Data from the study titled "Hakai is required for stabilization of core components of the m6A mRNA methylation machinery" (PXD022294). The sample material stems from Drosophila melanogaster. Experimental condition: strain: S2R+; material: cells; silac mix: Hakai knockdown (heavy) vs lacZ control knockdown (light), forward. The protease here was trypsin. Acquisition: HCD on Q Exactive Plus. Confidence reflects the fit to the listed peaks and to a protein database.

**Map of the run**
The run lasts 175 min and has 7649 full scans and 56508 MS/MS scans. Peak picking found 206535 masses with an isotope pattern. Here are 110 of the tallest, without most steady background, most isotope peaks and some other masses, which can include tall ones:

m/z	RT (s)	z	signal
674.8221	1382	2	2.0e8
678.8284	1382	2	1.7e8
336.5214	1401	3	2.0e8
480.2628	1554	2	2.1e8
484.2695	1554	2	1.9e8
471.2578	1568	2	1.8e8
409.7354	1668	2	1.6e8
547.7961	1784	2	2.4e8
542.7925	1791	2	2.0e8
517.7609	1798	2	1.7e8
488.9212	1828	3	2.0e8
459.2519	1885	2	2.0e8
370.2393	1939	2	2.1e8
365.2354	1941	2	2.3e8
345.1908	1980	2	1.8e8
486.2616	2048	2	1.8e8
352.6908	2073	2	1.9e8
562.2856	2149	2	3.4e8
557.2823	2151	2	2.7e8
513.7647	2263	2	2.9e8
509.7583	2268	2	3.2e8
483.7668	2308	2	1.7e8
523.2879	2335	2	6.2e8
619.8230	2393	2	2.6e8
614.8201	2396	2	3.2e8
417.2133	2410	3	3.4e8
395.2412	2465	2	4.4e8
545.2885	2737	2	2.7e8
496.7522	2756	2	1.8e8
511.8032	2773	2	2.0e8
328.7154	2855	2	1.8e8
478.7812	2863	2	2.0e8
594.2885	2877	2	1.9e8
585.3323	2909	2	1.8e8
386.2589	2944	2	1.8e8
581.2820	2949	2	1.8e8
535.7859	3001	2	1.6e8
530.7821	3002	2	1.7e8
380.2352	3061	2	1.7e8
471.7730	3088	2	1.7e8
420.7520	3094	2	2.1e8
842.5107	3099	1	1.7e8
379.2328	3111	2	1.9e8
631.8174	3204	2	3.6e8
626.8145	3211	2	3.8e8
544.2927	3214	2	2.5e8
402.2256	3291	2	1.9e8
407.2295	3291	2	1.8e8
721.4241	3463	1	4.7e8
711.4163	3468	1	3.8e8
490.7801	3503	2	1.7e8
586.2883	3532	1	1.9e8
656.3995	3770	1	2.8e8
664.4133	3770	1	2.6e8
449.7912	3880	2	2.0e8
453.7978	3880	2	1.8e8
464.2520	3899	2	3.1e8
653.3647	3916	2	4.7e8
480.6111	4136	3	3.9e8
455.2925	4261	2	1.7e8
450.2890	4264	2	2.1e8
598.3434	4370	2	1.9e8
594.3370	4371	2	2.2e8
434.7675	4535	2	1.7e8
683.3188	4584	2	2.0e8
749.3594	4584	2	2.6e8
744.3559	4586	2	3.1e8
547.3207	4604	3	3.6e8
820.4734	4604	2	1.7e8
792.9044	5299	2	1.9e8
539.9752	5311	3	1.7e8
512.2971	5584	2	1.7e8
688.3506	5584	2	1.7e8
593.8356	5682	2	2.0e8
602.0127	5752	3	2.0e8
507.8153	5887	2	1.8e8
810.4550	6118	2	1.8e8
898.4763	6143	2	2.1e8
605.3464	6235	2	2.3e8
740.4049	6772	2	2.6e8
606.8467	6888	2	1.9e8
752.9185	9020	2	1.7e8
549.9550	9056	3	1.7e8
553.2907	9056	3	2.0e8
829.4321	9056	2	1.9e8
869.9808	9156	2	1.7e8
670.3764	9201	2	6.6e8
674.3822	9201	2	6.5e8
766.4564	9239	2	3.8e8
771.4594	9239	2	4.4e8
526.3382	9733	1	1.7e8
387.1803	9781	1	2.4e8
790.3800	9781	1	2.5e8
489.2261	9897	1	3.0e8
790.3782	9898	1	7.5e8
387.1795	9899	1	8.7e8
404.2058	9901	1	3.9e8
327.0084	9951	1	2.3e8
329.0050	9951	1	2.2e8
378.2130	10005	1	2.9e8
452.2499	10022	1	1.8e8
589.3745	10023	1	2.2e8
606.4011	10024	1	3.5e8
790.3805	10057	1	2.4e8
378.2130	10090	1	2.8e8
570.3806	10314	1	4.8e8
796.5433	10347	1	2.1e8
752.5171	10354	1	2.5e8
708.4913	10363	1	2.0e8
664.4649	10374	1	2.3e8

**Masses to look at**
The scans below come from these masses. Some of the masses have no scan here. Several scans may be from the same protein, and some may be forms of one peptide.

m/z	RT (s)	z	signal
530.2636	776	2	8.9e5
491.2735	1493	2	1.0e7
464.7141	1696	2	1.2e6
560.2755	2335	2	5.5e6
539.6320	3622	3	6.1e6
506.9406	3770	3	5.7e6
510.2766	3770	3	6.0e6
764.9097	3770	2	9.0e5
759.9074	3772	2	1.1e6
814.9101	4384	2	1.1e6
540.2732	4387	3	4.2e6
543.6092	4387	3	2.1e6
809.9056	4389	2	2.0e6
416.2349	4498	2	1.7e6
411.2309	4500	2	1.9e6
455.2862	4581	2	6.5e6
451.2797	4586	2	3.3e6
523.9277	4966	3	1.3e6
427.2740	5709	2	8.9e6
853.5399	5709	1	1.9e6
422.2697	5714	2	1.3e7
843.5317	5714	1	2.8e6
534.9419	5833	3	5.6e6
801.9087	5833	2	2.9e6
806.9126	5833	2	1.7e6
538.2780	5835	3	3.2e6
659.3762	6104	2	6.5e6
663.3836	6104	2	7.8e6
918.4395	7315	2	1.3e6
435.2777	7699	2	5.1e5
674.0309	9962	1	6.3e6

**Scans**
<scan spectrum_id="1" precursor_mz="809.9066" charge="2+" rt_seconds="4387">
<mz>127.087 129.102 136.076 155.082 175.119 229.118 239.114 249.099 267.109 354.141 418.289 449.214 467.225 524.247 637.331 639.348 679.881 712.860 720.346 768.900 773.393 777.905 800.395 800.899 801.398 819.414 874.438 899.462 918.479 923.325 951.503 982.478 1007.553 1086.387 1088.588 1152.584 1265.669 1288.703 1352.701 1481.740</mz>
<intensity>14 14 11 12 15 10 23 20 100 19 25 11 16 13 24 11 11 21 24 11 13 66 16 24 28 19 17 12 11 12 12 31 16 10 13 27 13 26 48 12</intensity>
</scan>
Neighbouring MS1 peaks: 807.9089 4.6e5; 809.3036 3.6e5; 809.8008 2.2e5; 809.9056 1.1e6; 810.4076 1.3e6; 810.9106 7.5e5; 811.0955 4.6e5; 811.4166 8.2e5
Marked peaks: 136.076 = immonium Y; 175.119 = y1; 239.114 = a2; 249.099 = b2-H2O; 267.109 = b2; 354.141 = b3; 449.214 = b4-H2O; 467.225 = b4; 524.247 = b5; 637.331 = b6; 720.346 = y6; 777.905 = p-CH4SO++; 800.395 = b7; 800.899 = p-H2O++; 801.398 = p-NH3++; 819.414 = y7; 899.462 = b8; 918.479 = y8-CH4SO; 982.478 = y8; 1088.588 = y10-CH4SO; 1152.584 = y10; 1265.669 = y11; 1288.703 = y12-CH4SO; 1352.701 = y12; 1481.740 = y13
Top hit: HESLGLYVANVM[+15.9949]NR
Assignment confidence: 0.99
Protein: LD02709p (Map60, Q7K180)

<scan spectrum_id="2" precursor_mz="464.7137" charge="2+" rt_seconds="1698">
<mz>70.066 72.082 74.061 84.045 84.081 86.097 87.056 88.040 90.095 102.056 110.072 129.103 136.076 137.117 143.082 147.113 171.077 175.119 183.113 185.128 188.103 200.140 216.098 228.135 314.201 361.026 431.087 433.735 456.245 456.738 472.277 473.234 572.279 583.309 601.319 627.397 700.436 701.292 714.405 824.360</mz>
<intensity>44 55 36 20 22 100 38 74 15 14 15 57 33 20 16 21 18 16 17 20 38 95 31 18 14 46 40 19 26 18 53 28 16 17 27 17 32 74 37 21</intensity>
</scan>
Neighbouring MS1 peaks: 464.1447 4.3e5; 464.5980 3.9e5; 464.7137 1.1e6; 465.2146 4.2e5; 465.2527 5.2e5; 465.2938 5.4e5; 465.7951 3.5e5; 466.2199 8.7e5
Marked peaks: 86.097 = immonium L/I; 87.056 = a1; 185.128 = y1; 200.140 = a2; 228.135 = b2; 473.234 = y4; 701.292 = y5
Top hit: NLC[+125.0477]NSSR[+10.0083]
Assignment confidence: 0.50
Protein: LD02709p (Map60, Q7K180), if the peptide is right

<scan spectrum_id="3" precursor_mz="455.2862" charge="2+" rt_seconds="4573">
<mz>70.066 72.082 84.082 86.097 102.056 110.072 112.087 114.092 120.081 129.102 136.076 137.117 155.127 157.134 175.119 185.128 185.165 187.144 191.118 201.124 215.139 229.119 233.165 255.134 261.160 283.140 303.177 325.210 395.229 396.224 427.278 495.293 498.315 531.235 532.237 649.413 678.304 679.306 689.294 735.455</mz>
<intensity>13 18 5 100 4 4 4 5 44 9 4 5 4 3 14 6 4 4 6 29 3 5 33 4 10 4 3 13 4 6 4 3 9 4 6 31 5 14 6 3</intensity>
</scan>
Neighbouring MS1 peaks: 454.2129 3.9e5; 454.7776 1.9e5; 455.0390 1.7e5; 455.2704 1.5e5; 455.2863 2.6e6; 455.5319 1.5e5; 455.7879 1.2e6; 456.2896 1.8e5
Marked peaks: no ion series assigned
Top hit: no peptide assigned

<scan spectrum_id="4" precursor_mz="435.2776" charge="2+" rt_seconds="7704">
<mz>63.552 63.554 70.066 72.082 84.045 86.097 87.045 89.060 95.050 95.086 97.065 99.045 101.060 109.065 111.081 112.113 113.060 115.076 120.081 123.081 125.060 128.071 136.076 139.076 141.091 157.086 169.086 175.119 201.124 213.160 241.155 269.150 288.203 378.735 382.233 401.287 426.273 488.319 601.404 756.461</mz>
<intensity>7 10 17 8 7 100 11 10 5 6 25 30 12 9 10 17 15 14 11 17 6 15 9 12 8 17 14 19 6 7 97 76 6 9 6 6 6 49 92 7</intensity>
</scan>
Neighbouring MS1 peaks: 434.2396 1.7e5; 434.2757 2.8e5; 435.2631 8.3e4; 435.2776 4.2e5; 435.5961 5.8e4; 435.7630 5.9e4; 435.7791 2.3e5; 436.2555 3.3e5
Marked peaks: no ion series assigned
Top hit: unknown

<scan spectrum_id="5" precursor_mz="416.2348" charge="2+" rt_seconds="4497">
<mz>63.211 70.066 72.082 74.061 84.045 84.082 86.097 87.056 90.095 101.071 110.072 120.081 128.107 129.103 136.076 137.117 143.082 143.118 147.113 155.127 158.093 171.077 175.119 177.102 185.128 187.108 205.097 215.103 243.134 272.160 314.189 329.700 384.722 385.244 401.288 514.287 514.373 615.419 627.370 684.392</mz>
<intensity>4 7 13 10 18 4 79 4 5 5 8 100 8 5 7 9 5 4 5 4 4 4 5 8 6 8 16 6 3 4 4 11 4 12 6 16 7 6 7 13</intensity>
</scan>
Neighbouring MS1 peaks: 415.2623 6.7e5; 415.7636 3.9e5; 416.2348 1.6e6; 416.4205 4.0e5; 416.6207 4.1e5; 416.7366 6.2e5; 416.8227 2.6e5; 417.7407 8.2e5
Marked peaks: 84.045 = immonium E-H2O; 86.097 = immonium L/I; 120.081 = immonium F; 177.102 = a2; 185.128 = y1; 205.097 = b2; 243.134 = internal LE; 272.160 = y2; 314.189 = y5++; 385.244 = y3; 514.287 = y4; 627.370 = y5; 684.392 = y6
Top hit: FGLELSR[+10.0083]
Assignment confidence: 0.99
Protein: Probable ribosome production factor 1 (CG6712, Q9VKB4)

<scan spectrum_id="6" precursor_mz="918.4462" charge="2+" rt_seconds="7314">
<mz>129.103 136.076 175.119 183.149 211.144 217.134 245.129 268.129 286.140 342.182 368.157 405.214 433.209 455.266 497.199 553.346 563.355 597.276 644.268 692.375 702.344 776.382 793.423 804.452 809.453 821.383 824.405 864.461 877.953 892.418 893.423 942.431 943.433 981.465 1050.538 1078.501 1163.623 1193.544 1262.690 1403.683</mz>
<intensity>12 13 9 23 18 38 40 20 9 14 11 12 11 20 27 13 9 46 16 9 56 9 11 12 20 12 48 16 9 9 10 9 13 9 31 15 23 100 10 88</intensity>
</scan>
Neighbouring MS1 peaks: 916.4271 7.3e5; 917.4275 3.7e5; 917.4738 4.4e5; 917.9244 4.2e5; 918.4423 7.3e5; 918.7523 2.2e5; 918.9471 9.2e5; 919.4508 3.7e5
Marked peaks: 136.076 = immonium Y; 175.119 = y1; 183.149 = internal PL-CO; 211.144 = internal PL; 217.134 = internal PF-CO; 245.129 = internal PF; 268.129 = b3-H2O; 286.140 = b3; 342.182 = internal PFP; 405.214 = a4; 433.209 = b4; 455.266 = internal PFPL; 597.276 = y10++; 702.344 = y12++; 824.405 = y14++; 981.465 = y8; 1193.544 = y10; 1403.683 = y12
Top hit: STPFPLPDVDEYTAQR
Assignment confidence: 0.90
Protein: RH61522p (EG:115C2.8, Q8MRZ9)
Apparently also in the isolation window: ESQTQVIWATGLNNFK, charge 2, m/z 918.47; its peaks: 692.375 = y6; 793.423 = y7; 864.461 = y8; 1050.538 = y9; 1163.623 = y10; 1262.690 = y11

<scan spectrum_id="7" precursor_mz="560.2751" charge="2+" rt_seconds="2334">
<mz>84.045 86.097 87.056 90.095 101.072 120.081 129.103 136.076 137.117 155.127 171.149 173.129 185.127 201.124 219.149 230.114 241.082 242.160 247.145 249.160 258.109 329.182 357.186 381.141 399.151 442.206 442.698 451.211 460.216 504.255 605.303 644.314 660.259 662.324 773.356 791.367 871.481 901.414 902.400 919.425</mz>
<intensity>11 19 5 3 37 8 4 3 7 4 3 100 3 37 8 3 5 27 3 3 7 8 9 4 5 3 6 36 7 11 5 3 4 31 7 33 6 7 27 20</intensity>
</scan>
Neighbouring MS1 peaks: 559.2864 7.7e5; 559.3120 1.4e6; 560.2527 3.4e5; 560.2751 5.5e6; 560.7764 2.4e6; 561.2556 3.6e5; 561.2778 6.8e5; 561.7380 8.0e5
Marked peaks: 84.045 = immonium E-H2O; 86.097 = immonium L/I; 101.072 = immonium Q; 120.081 = immonium F; 137.117 = y1-H2O; 155.127 = y1; 173.129 = a2; 201.124 = b2; 230.114 = internal QE-CO; 242.160 = y2; 258.109 = internal QE; 329.182 = b3; 357.186 = y3; 451.211 = y8-H2O++; 460.216 = y8++; 504.255 = y4; 605.303 = y5; 644.314 = y6-H2O; 662.324 = y6; 773.356 = y7-H2O; 791.367 = y7; 901.414 = y8-H2O; 902.400 = y8-NH3; 919.425 = y8
Top hit: SLQEGTFDSK[+8.0142]
Assignment confidence: 0.99
Protein: Probable ribosome production factor 1 (CG6712, Q9VKB4)

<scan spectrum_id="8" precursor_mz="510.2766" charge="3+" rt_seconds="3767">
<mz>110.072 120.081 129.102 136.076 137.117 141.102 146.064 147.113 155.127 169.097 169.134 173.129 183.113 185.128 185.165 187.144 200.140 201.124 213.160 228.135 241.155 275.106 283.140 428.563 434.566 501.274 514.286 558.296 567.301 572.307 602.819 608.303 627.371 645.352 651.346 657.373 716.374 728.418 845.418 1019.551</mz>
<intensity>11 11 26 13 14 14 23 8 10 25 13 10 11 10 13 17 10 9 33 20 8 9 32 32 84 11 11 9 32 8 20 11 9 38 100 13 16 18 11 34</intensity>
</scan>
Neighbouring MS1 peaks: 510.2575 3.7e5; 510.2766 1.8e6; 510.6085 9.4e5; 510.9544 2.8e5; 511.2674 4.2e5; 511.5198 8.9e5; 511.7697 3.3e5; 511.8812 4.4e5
Marked peaks: 110.072 = immonium H; 185.128 = y1; 200.140 = a3; 228.135 = b3; 283.140 = internal PAN; 434.566 = y12+++; 501.274 = y9-H2O++; 514.286 = y4; 558.296 = y10-H2O++; 567.301 = y10++; 602.819 = y11++; 627.371 = y5; 651.346 = y12++; 728.418 = y6; 1019.551 = y9
Top hit: AGVPANPGHTIESLR[+10.0083]
Assignment confidence: 0.99
Protein: Probable ribosome production factor 1 (CG6712, Q9VKB4)

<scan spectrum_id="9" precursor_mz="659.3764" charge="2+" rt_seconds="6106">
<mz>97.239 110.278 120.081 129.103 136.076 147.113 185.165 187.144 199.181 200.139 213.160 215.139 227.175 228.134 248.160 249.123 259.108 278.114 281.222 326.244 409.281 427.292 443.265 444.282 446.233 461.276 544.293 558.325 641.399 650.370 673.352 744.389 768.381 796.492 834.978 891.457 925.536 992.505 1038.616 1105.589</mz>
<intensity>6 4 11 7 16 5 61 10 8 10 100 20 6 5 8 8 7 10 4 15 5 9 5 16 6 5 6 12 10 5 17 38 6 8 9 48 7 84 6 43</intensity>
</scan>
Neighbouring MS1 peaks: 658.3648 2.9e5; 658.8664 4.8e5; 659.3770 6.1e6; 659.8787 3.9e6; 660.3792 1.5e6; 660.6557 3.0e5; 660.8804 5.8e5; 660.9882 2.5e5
Marked peaks: 120.081 = immonium F; 129.103 = y1-H2O; 147.113 = y1; 185.165 = a2; 187.144 = internal IT-CO; 199.181 = internal LI-CO; 213.160 = b2; 215.139 = internal IT; 227.175 = internal LI; 248.160 = y2; 249.123 = internal TF; 326.244 = b3; 409.281 = b4-H2O; 427.292 = b4; 444.282 = y4; 446.233 = y8++; 544.293 = y10-H2O++; 558.325 = y5; 650.370 = p-H2O++; 673.352 = y6; 744.389 = y7; 891.457 = y8; 992.505 = y9; 1105.589 = y10
Top hit: VLITFADNPVTK
Assignment confidence: 0.99
Protein: Probable ribosome production factor 1 (CG6712, Q9VKB4)

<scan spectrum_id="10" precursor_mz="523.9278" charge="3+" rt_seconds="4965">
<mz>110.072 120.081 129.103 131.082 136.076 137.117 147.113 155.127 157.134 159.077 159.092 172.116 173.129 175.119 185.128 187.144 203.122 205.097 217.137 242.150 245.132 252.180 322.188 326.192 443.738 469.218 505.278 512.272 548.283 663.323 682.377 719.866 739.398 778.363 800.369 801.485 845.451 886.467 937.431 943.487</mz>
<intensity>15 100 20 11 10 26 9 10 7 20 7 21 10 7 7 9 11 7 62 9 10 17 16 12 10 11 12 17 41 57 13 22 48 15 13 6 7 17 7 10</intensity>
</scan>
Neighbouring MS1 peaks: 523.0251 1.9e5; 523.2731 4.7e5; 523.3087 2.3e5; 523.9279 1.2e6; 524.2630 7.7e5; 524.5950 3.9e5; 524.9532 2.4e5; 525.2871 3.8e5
Marked peaks: 110.072 = immonium H; 120.081 = immonium F; 157.134 = internal AL-CO; 175.119 = y1; 185.128 = internal AL; 217.137 = a2; 242.150 = internal LGA; 245.132 = b2; 322.188 = y2; 469.218 = y7++; 548.283 = y4; 663.323 = y11++; 719.866 = y12++; 800.369 = y6; 937.431 = y7
Top hit: MLGALFHHDPEFR
Assignment confidence: 0.99
Protein: Probable ribosome production factor 1 (CG6712, Q9VKB4)

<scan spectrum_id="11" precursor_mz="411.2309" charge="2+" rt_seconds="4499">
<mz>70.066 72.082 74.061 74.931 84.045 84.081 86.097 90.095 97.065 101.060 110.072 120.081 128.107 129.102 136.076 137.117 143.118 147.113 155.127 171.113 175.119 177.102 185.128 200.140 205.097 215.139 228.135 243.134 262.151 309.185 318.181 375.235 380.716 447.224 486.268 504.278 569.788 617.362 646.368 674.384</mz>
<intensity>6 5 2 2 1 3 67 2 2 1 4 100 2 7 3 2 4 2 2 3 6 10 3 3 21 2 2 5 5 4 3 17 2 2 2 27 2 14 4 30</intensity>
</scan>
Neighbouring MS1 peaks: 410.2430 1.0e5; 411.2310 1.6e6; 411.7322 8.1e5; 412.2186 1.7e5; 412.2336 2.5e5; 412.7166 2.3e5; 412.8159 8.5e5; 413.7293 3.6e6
Against scan 5, this peptide measures about 10.01 Da lighter. The peaks in common include that scan's b2. Moved by the same mass: scan 5's y1 to 175.119, y2 to 262.151, y3 to 375.235, y4 to 504.278, y5 to 617.362.
Marked peaks: 84.045 = immonium E-H2O; 86.097 = immonium L/I; 120.081 = immonium F; 143.118 = internal GL-CO; 171.113 = internal GL; 175.119 = y1; 177.102 = a2; 205.097 = b2; 215.139 = internal LE-CO; 243.134 = internal LE; 262.151 = y2; 309.185 = y5++; 318.181 = b3; 375.235 = y3; 447.224 = b4; 486.268 = y4-H2O; 504.278 = y4; 617.362 = y5; 674.384 = y6
Top hit: FGLELSR
Assignment confidence: 0.99
Protein: Probable ribosome production factor 1 (CG6712, Q9VKB4)

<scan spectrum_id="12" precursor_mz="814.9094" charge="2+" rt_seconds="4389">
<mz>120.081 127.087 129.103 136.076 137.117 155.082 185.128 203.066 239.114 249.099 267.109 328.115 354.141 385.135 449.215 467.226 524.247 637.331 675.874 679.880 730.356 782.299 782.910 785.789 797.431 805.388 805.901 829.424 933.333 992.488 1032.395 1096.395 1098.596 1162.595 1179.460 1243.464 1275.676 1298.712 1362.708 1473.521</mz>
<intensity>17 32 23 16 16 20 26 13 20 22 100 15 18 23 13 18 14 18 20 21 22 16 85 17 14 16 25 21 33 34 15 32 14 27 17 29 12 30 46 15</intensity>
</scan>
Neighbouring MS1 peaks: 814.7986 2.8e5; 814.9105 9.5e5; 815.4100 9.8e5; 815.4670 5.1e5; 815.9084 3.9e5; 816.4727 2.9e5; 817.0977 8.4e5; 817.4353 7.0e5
Compared with scan 1, the neutral mass is about 10.01 Da heavier. Recurring here: that scan's b2, b3, b4, b5 and b6. Moved by the same mass: scan 1's y1 to 185.128, y6 to 730.356, y7 to 829.424, y8 to 992.488, y10 to 1162.595.
Marked peaks: 136.076 = immonium Y; 185.128 = y1; 239.114 = a2; 249.099 = b2-H2O; 267.109 = b2; 354.141 = b3; 449.215 = b4-H2O; 467.226 = b4; 524.247 = b5; 637.331 = b6; 730.356 = y6; 782.910 = p-CH4SO++; 805.901 = p-H2O++; 829.424 = y7; 992.488 = y8; 1098.596 = y10-CH4SO; 1162.595 = y10; 1275.676 = y11; 1298.712 = y12-CH4SO; 1362.708 = y12
Top hit: HESLGLYVANVM[+15.9949]NR[+10.0083]
Assignment confidence: 0.99
Protein: LD02709p (Map60, Q7K180)

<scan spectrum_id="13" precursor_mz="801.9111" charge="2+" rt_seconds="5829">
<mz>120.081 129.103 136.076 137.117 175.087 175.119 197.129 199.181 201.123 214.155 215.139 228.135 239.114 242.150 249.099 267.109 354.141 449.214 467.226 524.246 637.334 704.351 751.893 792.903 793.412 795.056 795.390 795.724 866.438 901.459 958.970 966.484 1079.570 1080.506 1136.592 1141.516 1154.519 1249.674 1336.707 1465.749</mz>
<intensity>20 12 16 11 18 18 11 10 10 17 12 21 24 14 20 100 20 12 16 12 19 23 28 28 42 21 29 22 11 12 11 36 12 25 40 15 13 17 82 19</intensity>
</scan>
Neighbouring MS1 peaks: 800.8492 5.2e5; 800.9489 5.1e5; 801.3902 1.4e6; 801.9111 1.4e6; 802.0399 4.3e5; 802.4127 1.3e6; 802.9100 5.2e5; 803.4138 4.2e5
Relative to scan 1, the neutral mass is about 15.99 Da lighter. Shared peaks include scan 1's b2, b3, b4, b5, b6 and y1. Shifted by that mass: that scan's y6 to 704.351, y8 to 966.484, y10 to 1136.592, y11 to 1249.674, y12 to 1336.707.
Marked peaks: 136.076 = immonium Y; 175.119 = y1; 201.123 = internal SL; 239.114 = a2; 249.099 = b2-H2O; 267.109 = b2; 354.141 = b3; 449.214 = b4-H2O; 467.226 = b4; 524.246 = b5; 637.334 = b6; 704.351 = y6; 792.903 = p-H2O++; 966.484 = y8; 1079.570 = y9; 1136.592 = y10; 1249.674 = y11; 1336.707 = y12; 1465.749 = y13
Top hit: HESLGLYVANVMNR
Assignment confidence: 0.99
Protein: LD02709p (Map60, Q7K180)

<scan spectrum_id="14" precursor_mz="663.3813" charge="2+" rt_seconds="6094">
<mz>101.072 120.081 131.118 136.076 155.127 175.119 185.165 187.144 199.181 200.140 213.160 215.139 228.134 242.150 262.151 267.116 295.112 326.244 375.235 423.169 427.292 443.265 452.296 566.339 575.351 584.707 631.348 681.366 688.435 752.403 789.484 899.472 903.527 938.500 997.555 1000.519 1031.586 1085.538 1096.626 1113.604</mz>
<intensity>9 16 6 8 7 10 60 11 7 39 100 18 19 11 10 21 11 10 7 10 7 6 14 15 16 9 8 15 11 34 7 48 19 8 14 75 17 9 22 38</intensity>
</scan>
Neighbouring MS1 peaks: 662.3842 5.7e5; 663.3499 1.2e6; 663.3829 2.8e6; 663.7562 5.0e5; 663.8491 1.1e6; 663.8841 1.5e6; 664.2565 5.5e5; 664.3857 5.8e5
Relative to scan 9, this peptide measures about 8.01 Da heavier. Recurring here: scan 9's b2, b3 and b4. Moved by the same mass: scan 9's y1 to 155.127, y4 to 452.296, y5 to 566.339, y6 to 681.366, y7 to 752.403.
Marked peaks: 120.081 = immonium F; 155.127 = y1; 185.165 = a2; 187.144 = internal IT-CO; 213.160 = b2; 215.139 = internal IT; 326.244 = b3; 427.292 = b4; 452.296 = y4; 566.339 = y5; 681.366 = y6; 752.403 = y7; 899.472 = y8; 1000.519 = y9; 1113.604 = y10
Top hit: VLITFADNPVTK[+8.0142]
Assignment confidence: 0.99
Protein: Probable ribosome production factor 1 (CG6712, Q9VKB4)

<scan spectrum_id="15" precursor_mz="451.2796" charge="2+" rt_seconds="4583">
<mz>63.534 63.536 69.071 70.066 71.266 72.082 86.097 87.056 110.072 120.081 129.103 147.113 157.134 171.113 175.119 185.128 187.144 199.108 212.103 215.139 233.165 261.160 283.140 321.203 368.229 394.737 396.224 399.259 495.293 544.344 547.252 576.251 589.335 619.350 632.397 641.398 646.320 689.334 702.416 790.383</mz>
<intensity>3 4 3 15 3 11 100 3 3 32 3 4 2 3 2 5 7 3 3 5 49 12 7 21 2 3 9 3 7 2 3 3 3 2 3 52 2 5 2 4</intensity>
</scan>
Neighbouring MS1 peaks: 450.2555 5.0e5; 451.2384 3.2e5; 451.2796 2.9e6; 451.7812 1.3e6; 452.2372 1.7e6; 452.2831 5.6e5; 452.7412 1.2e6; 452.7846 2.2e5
Marked peaks: 70.066 = immonium P; 72.082 = immonium V; 86.097 = immonium L/I; 87.056 = immonium N; 120.081 = immonium F; 129.103 = y1-H2O; 147.113 = y1; 157.134 = internal AL-CO; 185.128 = internal AL; 212.103 = internal PN; 233.165 = a2; 261.160 = b2; 283.140 = internal PNA; 321.203 = y6++; 394.737 = y7++; 396.224 = internal PNAL; 495.293 = internal PNALV; 544.344 = y5; 641.398 = y6
Top hit: IFPNALVK
Assignment confidence: 0.90
Protein: Probable ribosome production factor 1 (CG6712, Q9VKB4)

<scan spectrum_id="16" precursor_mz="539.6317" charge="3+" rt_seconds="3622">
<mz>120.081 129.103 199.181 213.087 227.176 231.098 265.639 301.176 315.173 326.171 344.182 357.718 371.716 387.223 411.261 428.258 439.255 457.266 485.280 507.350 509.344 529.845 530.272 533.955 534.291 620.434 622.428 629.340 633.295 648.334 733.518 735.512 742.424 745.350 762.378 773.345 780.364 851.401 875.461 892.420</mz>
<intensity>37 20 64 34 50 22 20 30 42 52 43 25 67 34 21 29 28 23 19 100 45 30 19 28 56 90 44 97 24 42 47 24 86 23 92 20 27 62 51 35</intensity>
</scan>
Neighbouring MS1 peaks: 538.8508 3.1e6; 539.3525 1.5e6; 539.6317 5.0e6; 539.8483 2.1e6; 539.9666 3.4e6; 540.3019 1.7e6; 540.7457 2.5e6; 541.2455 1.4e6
Marked peaks: 120.081 = immonium F; 199.181 = internal IL-CO; 227.176 = internal IL; 265.639 = b4++; 315.173 = b5++; 326.171 = internal PEV; 371.716 = b6++; 387.223 = y3; 428.258 = b7++; 439.255 = internal PEVI; 485.280 = b8++; 530.272 = b4; 533.955 = p-NH3+++; 534.291 = y4; 629.340 = b5; 648.334 = y5; 742.424 = b6; 745.350 = y6-NH3; 762.378 = y6; 875.461 = y7
Top hit: HR[+10.0083]PEVILNNFTTR[+10.0083]
Assignment confidence: 0.99
Protein: Probable ribosome production factor 1 (CG6712, Q9VKB4)

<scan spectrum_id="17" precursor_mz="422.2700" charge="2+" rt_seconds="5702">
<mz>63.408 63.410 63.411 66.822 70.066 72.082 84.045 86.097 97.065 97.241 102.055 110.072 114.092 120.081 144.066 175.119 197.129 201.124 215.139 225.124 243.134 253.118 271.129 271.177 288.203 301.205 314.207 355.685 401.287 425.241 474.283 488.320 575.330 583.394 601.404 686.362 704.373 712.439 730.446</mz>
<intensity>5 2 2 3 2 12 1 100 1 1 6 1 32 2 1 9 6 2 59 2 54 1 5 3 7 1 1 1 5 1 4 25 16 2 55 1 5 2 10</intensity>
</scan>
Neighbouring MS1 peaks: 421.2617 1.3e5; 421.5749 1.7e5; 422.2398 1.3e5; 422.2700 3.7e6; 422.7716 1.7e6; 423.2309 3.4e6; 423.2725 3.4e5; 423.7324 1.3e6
Marked peaks: 84.045 = immonium E-H2O; 86.097 = immonium L/I; 102.055 = immonium E; 175.119 = y1; 201.124 = internal LS; 215.139 = a2; 225.124 = b2-H2O; 243.134 = b2; 271.177 = y2-NH3; 288.203 = y2; 301.205 = y5++; 314.207 = internal LSI; 401.287 = y3; 425.241 = b4-H2O; 488.320 = y4; 583.394 = y5-H2O; 601.404 = y5; 712.439 = y6-H2O; 730.446 = y6
Top hit: LELSILR
Assignment confidence: 0.99
Protein: LD02709p (Map60, Q7K180)

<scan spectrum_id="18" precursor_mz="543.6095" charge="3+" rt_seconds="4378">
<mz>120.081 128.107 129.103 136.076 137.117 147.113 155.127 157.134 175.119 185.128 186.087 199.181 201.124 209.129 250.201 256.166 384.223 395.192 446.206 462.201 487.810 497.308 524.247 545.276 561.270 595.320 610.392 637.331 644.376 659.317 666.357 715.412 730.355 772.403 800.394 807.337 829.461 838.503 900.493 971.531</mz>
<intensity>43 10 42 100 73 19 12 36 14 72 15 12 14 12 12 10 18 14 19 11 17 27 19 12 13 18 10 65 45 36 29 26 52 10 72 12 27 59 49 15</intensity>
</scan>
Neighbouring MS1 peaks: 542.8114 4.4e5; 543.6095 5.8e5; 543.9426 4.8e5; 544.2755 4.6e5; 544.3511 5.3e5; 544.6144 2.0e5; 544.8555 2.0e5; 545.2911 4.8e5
Same neutral mass as scan 12, at another charge and at about the same time. The peaks in common include that scan's b5, b6, y1 and y6.
Marked peaks: 136.076 = immonium Y; 185.128 = y1; 384.223 = internal VANV; 446.206 = y3; 524.247 = b5; 545.276 = y4; 595.320 = y5-CH4SO; 637.331 = b6; 659.317 = y5; 666.357 = y6-CH4SO; 730.355 = y6; 772.403 = a7; 800.394 = b7
Top hit: HESLGLYVANVM[+15.9949]NR[+10.0083]
Assignment confidence: 0.99
Protein: LD02709p (Map60, Q7K180)

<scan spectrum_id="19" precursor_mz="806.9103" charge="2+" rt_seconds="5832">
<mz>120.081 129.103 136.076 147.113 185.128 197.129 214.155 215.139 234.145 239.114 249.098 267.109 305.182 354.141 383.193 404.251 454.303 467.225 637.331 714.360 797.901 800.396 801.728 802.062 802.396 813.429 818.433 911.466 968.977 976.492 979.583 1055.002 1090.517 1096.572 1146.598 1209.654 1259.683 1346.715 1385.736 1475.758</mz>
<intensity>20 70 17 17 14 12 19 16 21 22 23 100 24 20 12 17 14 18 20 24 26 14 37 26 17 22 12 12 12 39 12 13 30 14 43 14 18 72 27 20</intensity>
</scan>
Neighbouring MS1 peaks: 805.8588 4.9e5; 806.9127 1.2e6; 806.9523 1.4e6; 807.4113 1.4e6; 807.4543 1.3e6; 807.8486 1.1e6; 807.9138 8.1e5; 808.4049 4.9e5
Compared with scan 13, the neutral mass is about 10.00 Da heavier. Shared peaks include scan 13's b2, b3, b4 and b6. Shifted by that mass: scan 13's y6 to 714.360, y8 to 976.492, y10 to 1146.598, y11 to 1259.683, y12 to 1346.715.
Marked peaks: 136.076 = immonium Y; 185.128 = y1; 239.114 = a2; 249.098 = b2-H2O; 267.109 = b2; 354.141 = b3; 467.225 = b4; 637.331 = b6; 714.360 = y6; 797.901 = p-H2O++; 800.396 = b7; 813.429 = y7; 976.492 = y8; 1146.598 = y10; 1259.683 = y11; 1346.715 = y12; 1475.758 = y13
Top hit: HESLGLYVANVMNR[+10.0083]
Assignment confidence: 0.99
Protein: LD02709p (Map60, Q7K180)

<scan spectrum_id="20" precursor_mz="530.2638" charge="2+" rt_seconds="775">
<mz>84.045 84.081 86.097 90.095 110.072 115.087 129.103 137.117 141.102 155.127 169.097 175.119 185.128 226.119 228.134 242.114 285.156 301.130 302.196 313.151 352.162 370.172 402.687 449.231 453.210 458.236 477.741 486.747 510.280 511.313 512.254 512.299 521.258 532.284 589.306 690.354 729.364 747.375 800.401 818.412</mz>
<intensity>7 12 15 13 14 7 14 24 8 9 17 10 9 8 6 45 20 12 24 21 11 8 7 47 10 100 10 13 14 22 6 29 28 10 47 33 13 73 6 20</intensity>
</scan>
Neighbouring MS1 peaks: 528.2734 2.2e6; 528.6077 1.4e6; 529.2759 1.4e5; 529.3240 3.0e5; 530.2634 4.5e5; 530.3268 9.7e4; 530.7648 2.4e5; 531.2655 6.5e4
Marked peaks: 141.102 = internal PA-CO; 169.097 = internal PA; 175.119 = y1; 226.119 = internal GPA; 242.114 = b3; 285.156 = a4; 313.151 = b4; 352.162 = b5-H2O; 370.172 = b5; 449.231 = y11-H2O++; 453.210 = b6-H2O; 458.236 = y11++; 477.741 = y12-H2O++; 486.747 = y12++; 521.258 = p-H2O++; 532.284 = y6; 589.306 = y7; 690.354 = y8; 729.364 = y9-H2O; 747.375 = y9; 800.401 = y10-H2O; 818.412 = y10
Top hit: SGPAGTGGATGAR
Assignment confidence: 0.99
Protein: RH61522p (EG:115C2.8, Q8MRZ9)

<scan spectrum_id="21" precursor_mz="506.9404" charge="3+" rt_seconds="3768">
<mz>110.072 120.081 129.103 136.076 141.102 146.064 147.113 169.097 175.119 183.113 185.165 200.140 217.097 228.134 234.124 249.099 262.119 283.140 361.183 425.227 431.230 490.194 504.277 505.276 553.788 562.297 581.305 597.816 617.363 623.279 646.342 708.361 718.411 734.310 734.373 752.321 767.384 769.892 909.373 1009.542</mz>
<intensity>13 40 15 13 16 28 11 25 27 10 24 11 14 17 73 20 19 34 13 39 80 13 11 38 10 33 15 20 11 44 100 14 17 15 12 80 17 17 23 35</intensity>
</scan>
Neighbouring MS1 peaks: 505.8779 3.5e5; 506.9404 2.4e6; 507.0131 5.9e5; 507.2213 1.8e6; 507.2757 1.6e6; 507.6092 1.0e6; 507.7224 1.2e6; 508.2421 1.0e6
Compared with scan 8, the neutral mass is about 10.01 Da lighter. The peaks in common include that scan's b3. Shifted by that mass: that scan's y1 to 175.119, y4 to 504.277, y5 to 617.363, y6 to 718.411, y9 to 1009.542.
Marked peaks: 110.072 = immonium H; 175.119 = y1; 200.140 = a3; 228.134 = b3; 283.140 = internal PAN; 431.230 = y12+++; 504.277 = y4; 505.276 = y9++; 553.788 = y10-NH3++; 562.297 = y10++; 597.816 = y11++; 617.363 = y5; 646.342 = y12++; 718.411 = y6; 1009.542 = y9
Top hit: AGVPANPGHTIESLR
Assignment confidence: 0.99
Protein: Probable ribosome production factor 1 (CG6712, Q9VKB4)

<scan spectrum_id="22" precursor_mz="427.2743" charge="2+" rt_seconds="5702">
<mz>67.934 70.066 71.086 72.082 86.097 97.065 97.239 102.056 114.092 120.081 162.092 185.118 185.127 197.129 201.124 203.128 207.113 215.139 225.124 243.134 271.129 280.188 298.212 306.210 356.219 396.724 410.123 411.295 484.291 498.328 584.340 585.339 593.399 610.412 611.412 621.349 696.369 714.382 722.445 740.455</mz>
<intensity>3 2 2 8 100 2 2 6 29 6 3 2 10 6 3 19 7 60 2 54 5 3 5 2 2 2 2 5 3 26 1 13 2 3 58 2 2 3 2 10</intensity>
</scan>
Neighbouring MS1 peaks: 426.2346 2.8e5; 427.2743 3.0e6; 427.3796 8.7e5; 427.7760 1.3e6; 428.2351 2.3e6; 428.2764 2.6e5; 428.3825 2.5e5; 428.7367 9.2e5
Against scan 17, the neutral mass is about 10.01 Da heavier. Recurring here: scan 17's b2. Shifted by that mass: scan 17's y1 to 185.127, y2 to 298.212, y3 to 411.295, y4 to 498.328, y5 to 611.412.
Marked peaks: 86.097 = immonium L/I; 102.056 = immonium E; 185.127 = y1; 201.124 = internal LS; 215.139 = a2; 225.124 = b2-H2O; 243.134 = b2; 298.212 = y2; 306.210 = y5++; 356.219 = b3; 411.295 = y3; 498.328 = y4; 593.399 = y5-H2O; 611.412 = y5; 722.445 = y6-H2O; 740.455 = y6
Top hit: LELSILR[+10.0083]
Assignment confidence: 0.99
Protein: LD02709p (Map60, Q7K180)

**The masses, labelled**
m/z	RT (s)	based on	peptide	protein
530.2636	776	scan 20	SGPAGTGGATGAR	EG:115C2.8
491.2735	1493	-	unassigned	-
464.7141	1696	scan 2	NLC[+125.0477]NSSR[+10.0083] (only a guess)	Map60, if the peptide is right
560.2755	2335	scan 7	SLQEGTFDSK[+8.0142]	CG6712
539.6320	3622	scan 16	HR[+10.0083]PEVILNNFTTR[+10.0083]	CG6712
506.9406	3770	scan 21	AGVPANPGHTIESLR	CG6712
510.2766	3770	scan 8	AGVPANPGHTIESLR[+10.0083]	CG6712
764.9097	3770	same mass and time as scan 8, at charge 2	AGVPANPGHTIESLR[+10.0083]	CG6712
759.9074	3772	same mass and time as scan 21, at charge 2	AGVPANPGHTIESLR	CG6712
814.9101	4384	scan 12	HESLGLYVANVM[+15.9949]NR[+10.0083]	Map60
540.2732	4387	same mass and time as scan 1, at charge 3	HESLGLYVANVM[+15.9949]NR	Map60
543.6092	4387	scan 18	HESLGLYVANVM[+15.9949]NR[+10.0083]	Map60
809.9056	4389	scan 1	HESLGLYVANVM[+15.9949]NR	Map60
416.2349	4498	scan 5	FGLELSR[+10.0083]	CG6712
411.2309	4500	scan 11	FGLELSR	CG6712
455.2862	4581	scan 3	unassigned	-
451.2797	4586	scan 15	IFPNALVK	CG6712
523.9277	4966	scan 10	MLGALFHHDPEFR	CG6712
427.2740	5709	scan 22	LELSILR[+10.0083]	Map60
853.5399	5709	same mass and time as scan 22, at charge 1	LELSILR[+10.0083]	Map60
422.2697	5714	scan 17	LELSILR	Map60
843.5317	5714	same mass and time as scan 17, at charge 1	LELSILR	Map60
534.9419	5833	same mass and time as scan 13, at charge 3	HESLGLYVANVMNR	Map60
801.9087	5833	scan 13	HESLGLYVANVMNR	Map60
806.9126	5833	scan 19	HESLGLYVANVMNR[+10.0083]	Map60
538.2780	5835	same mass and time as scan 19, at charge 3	HESLGLYVANVMNR[+10.0083]	Map60
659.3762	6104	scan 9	VLITFADNPVTK	CG6712
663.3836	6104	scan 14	VLITFADNPVTK[+8.0142]	CG6712
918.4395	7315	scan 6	STPFPLPDVDEYTAQR	EG:115C2.8
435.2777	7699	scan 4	unassigned	-
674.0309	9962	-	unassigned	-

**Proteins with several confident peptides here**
- Scans 1, 12, 13, 17, 18, 19 and 22: 2 peptides of LD02709p (Map60, Q7K180). These scans cover residues 400-413 and 422-428 of its 440 residues. Scan 2 may belong here too.
- Scans 5, 7, 8, 9, 10, 11, 14, 15, 16 and 21: 7 peptides of Probable ribosome production factor 1 (CG6712, Q9VKB4). These scans cover residues 134-148, 187-198, 202-216, 285-297, 305-317 and 362-371 of its 394 residues.
- Scans 6 and 20: 2 peptides of RH61522p (EG:115C2.8, Q8MRZ9). These scans cover residues 236-248 and 367-382 of its 408 residues.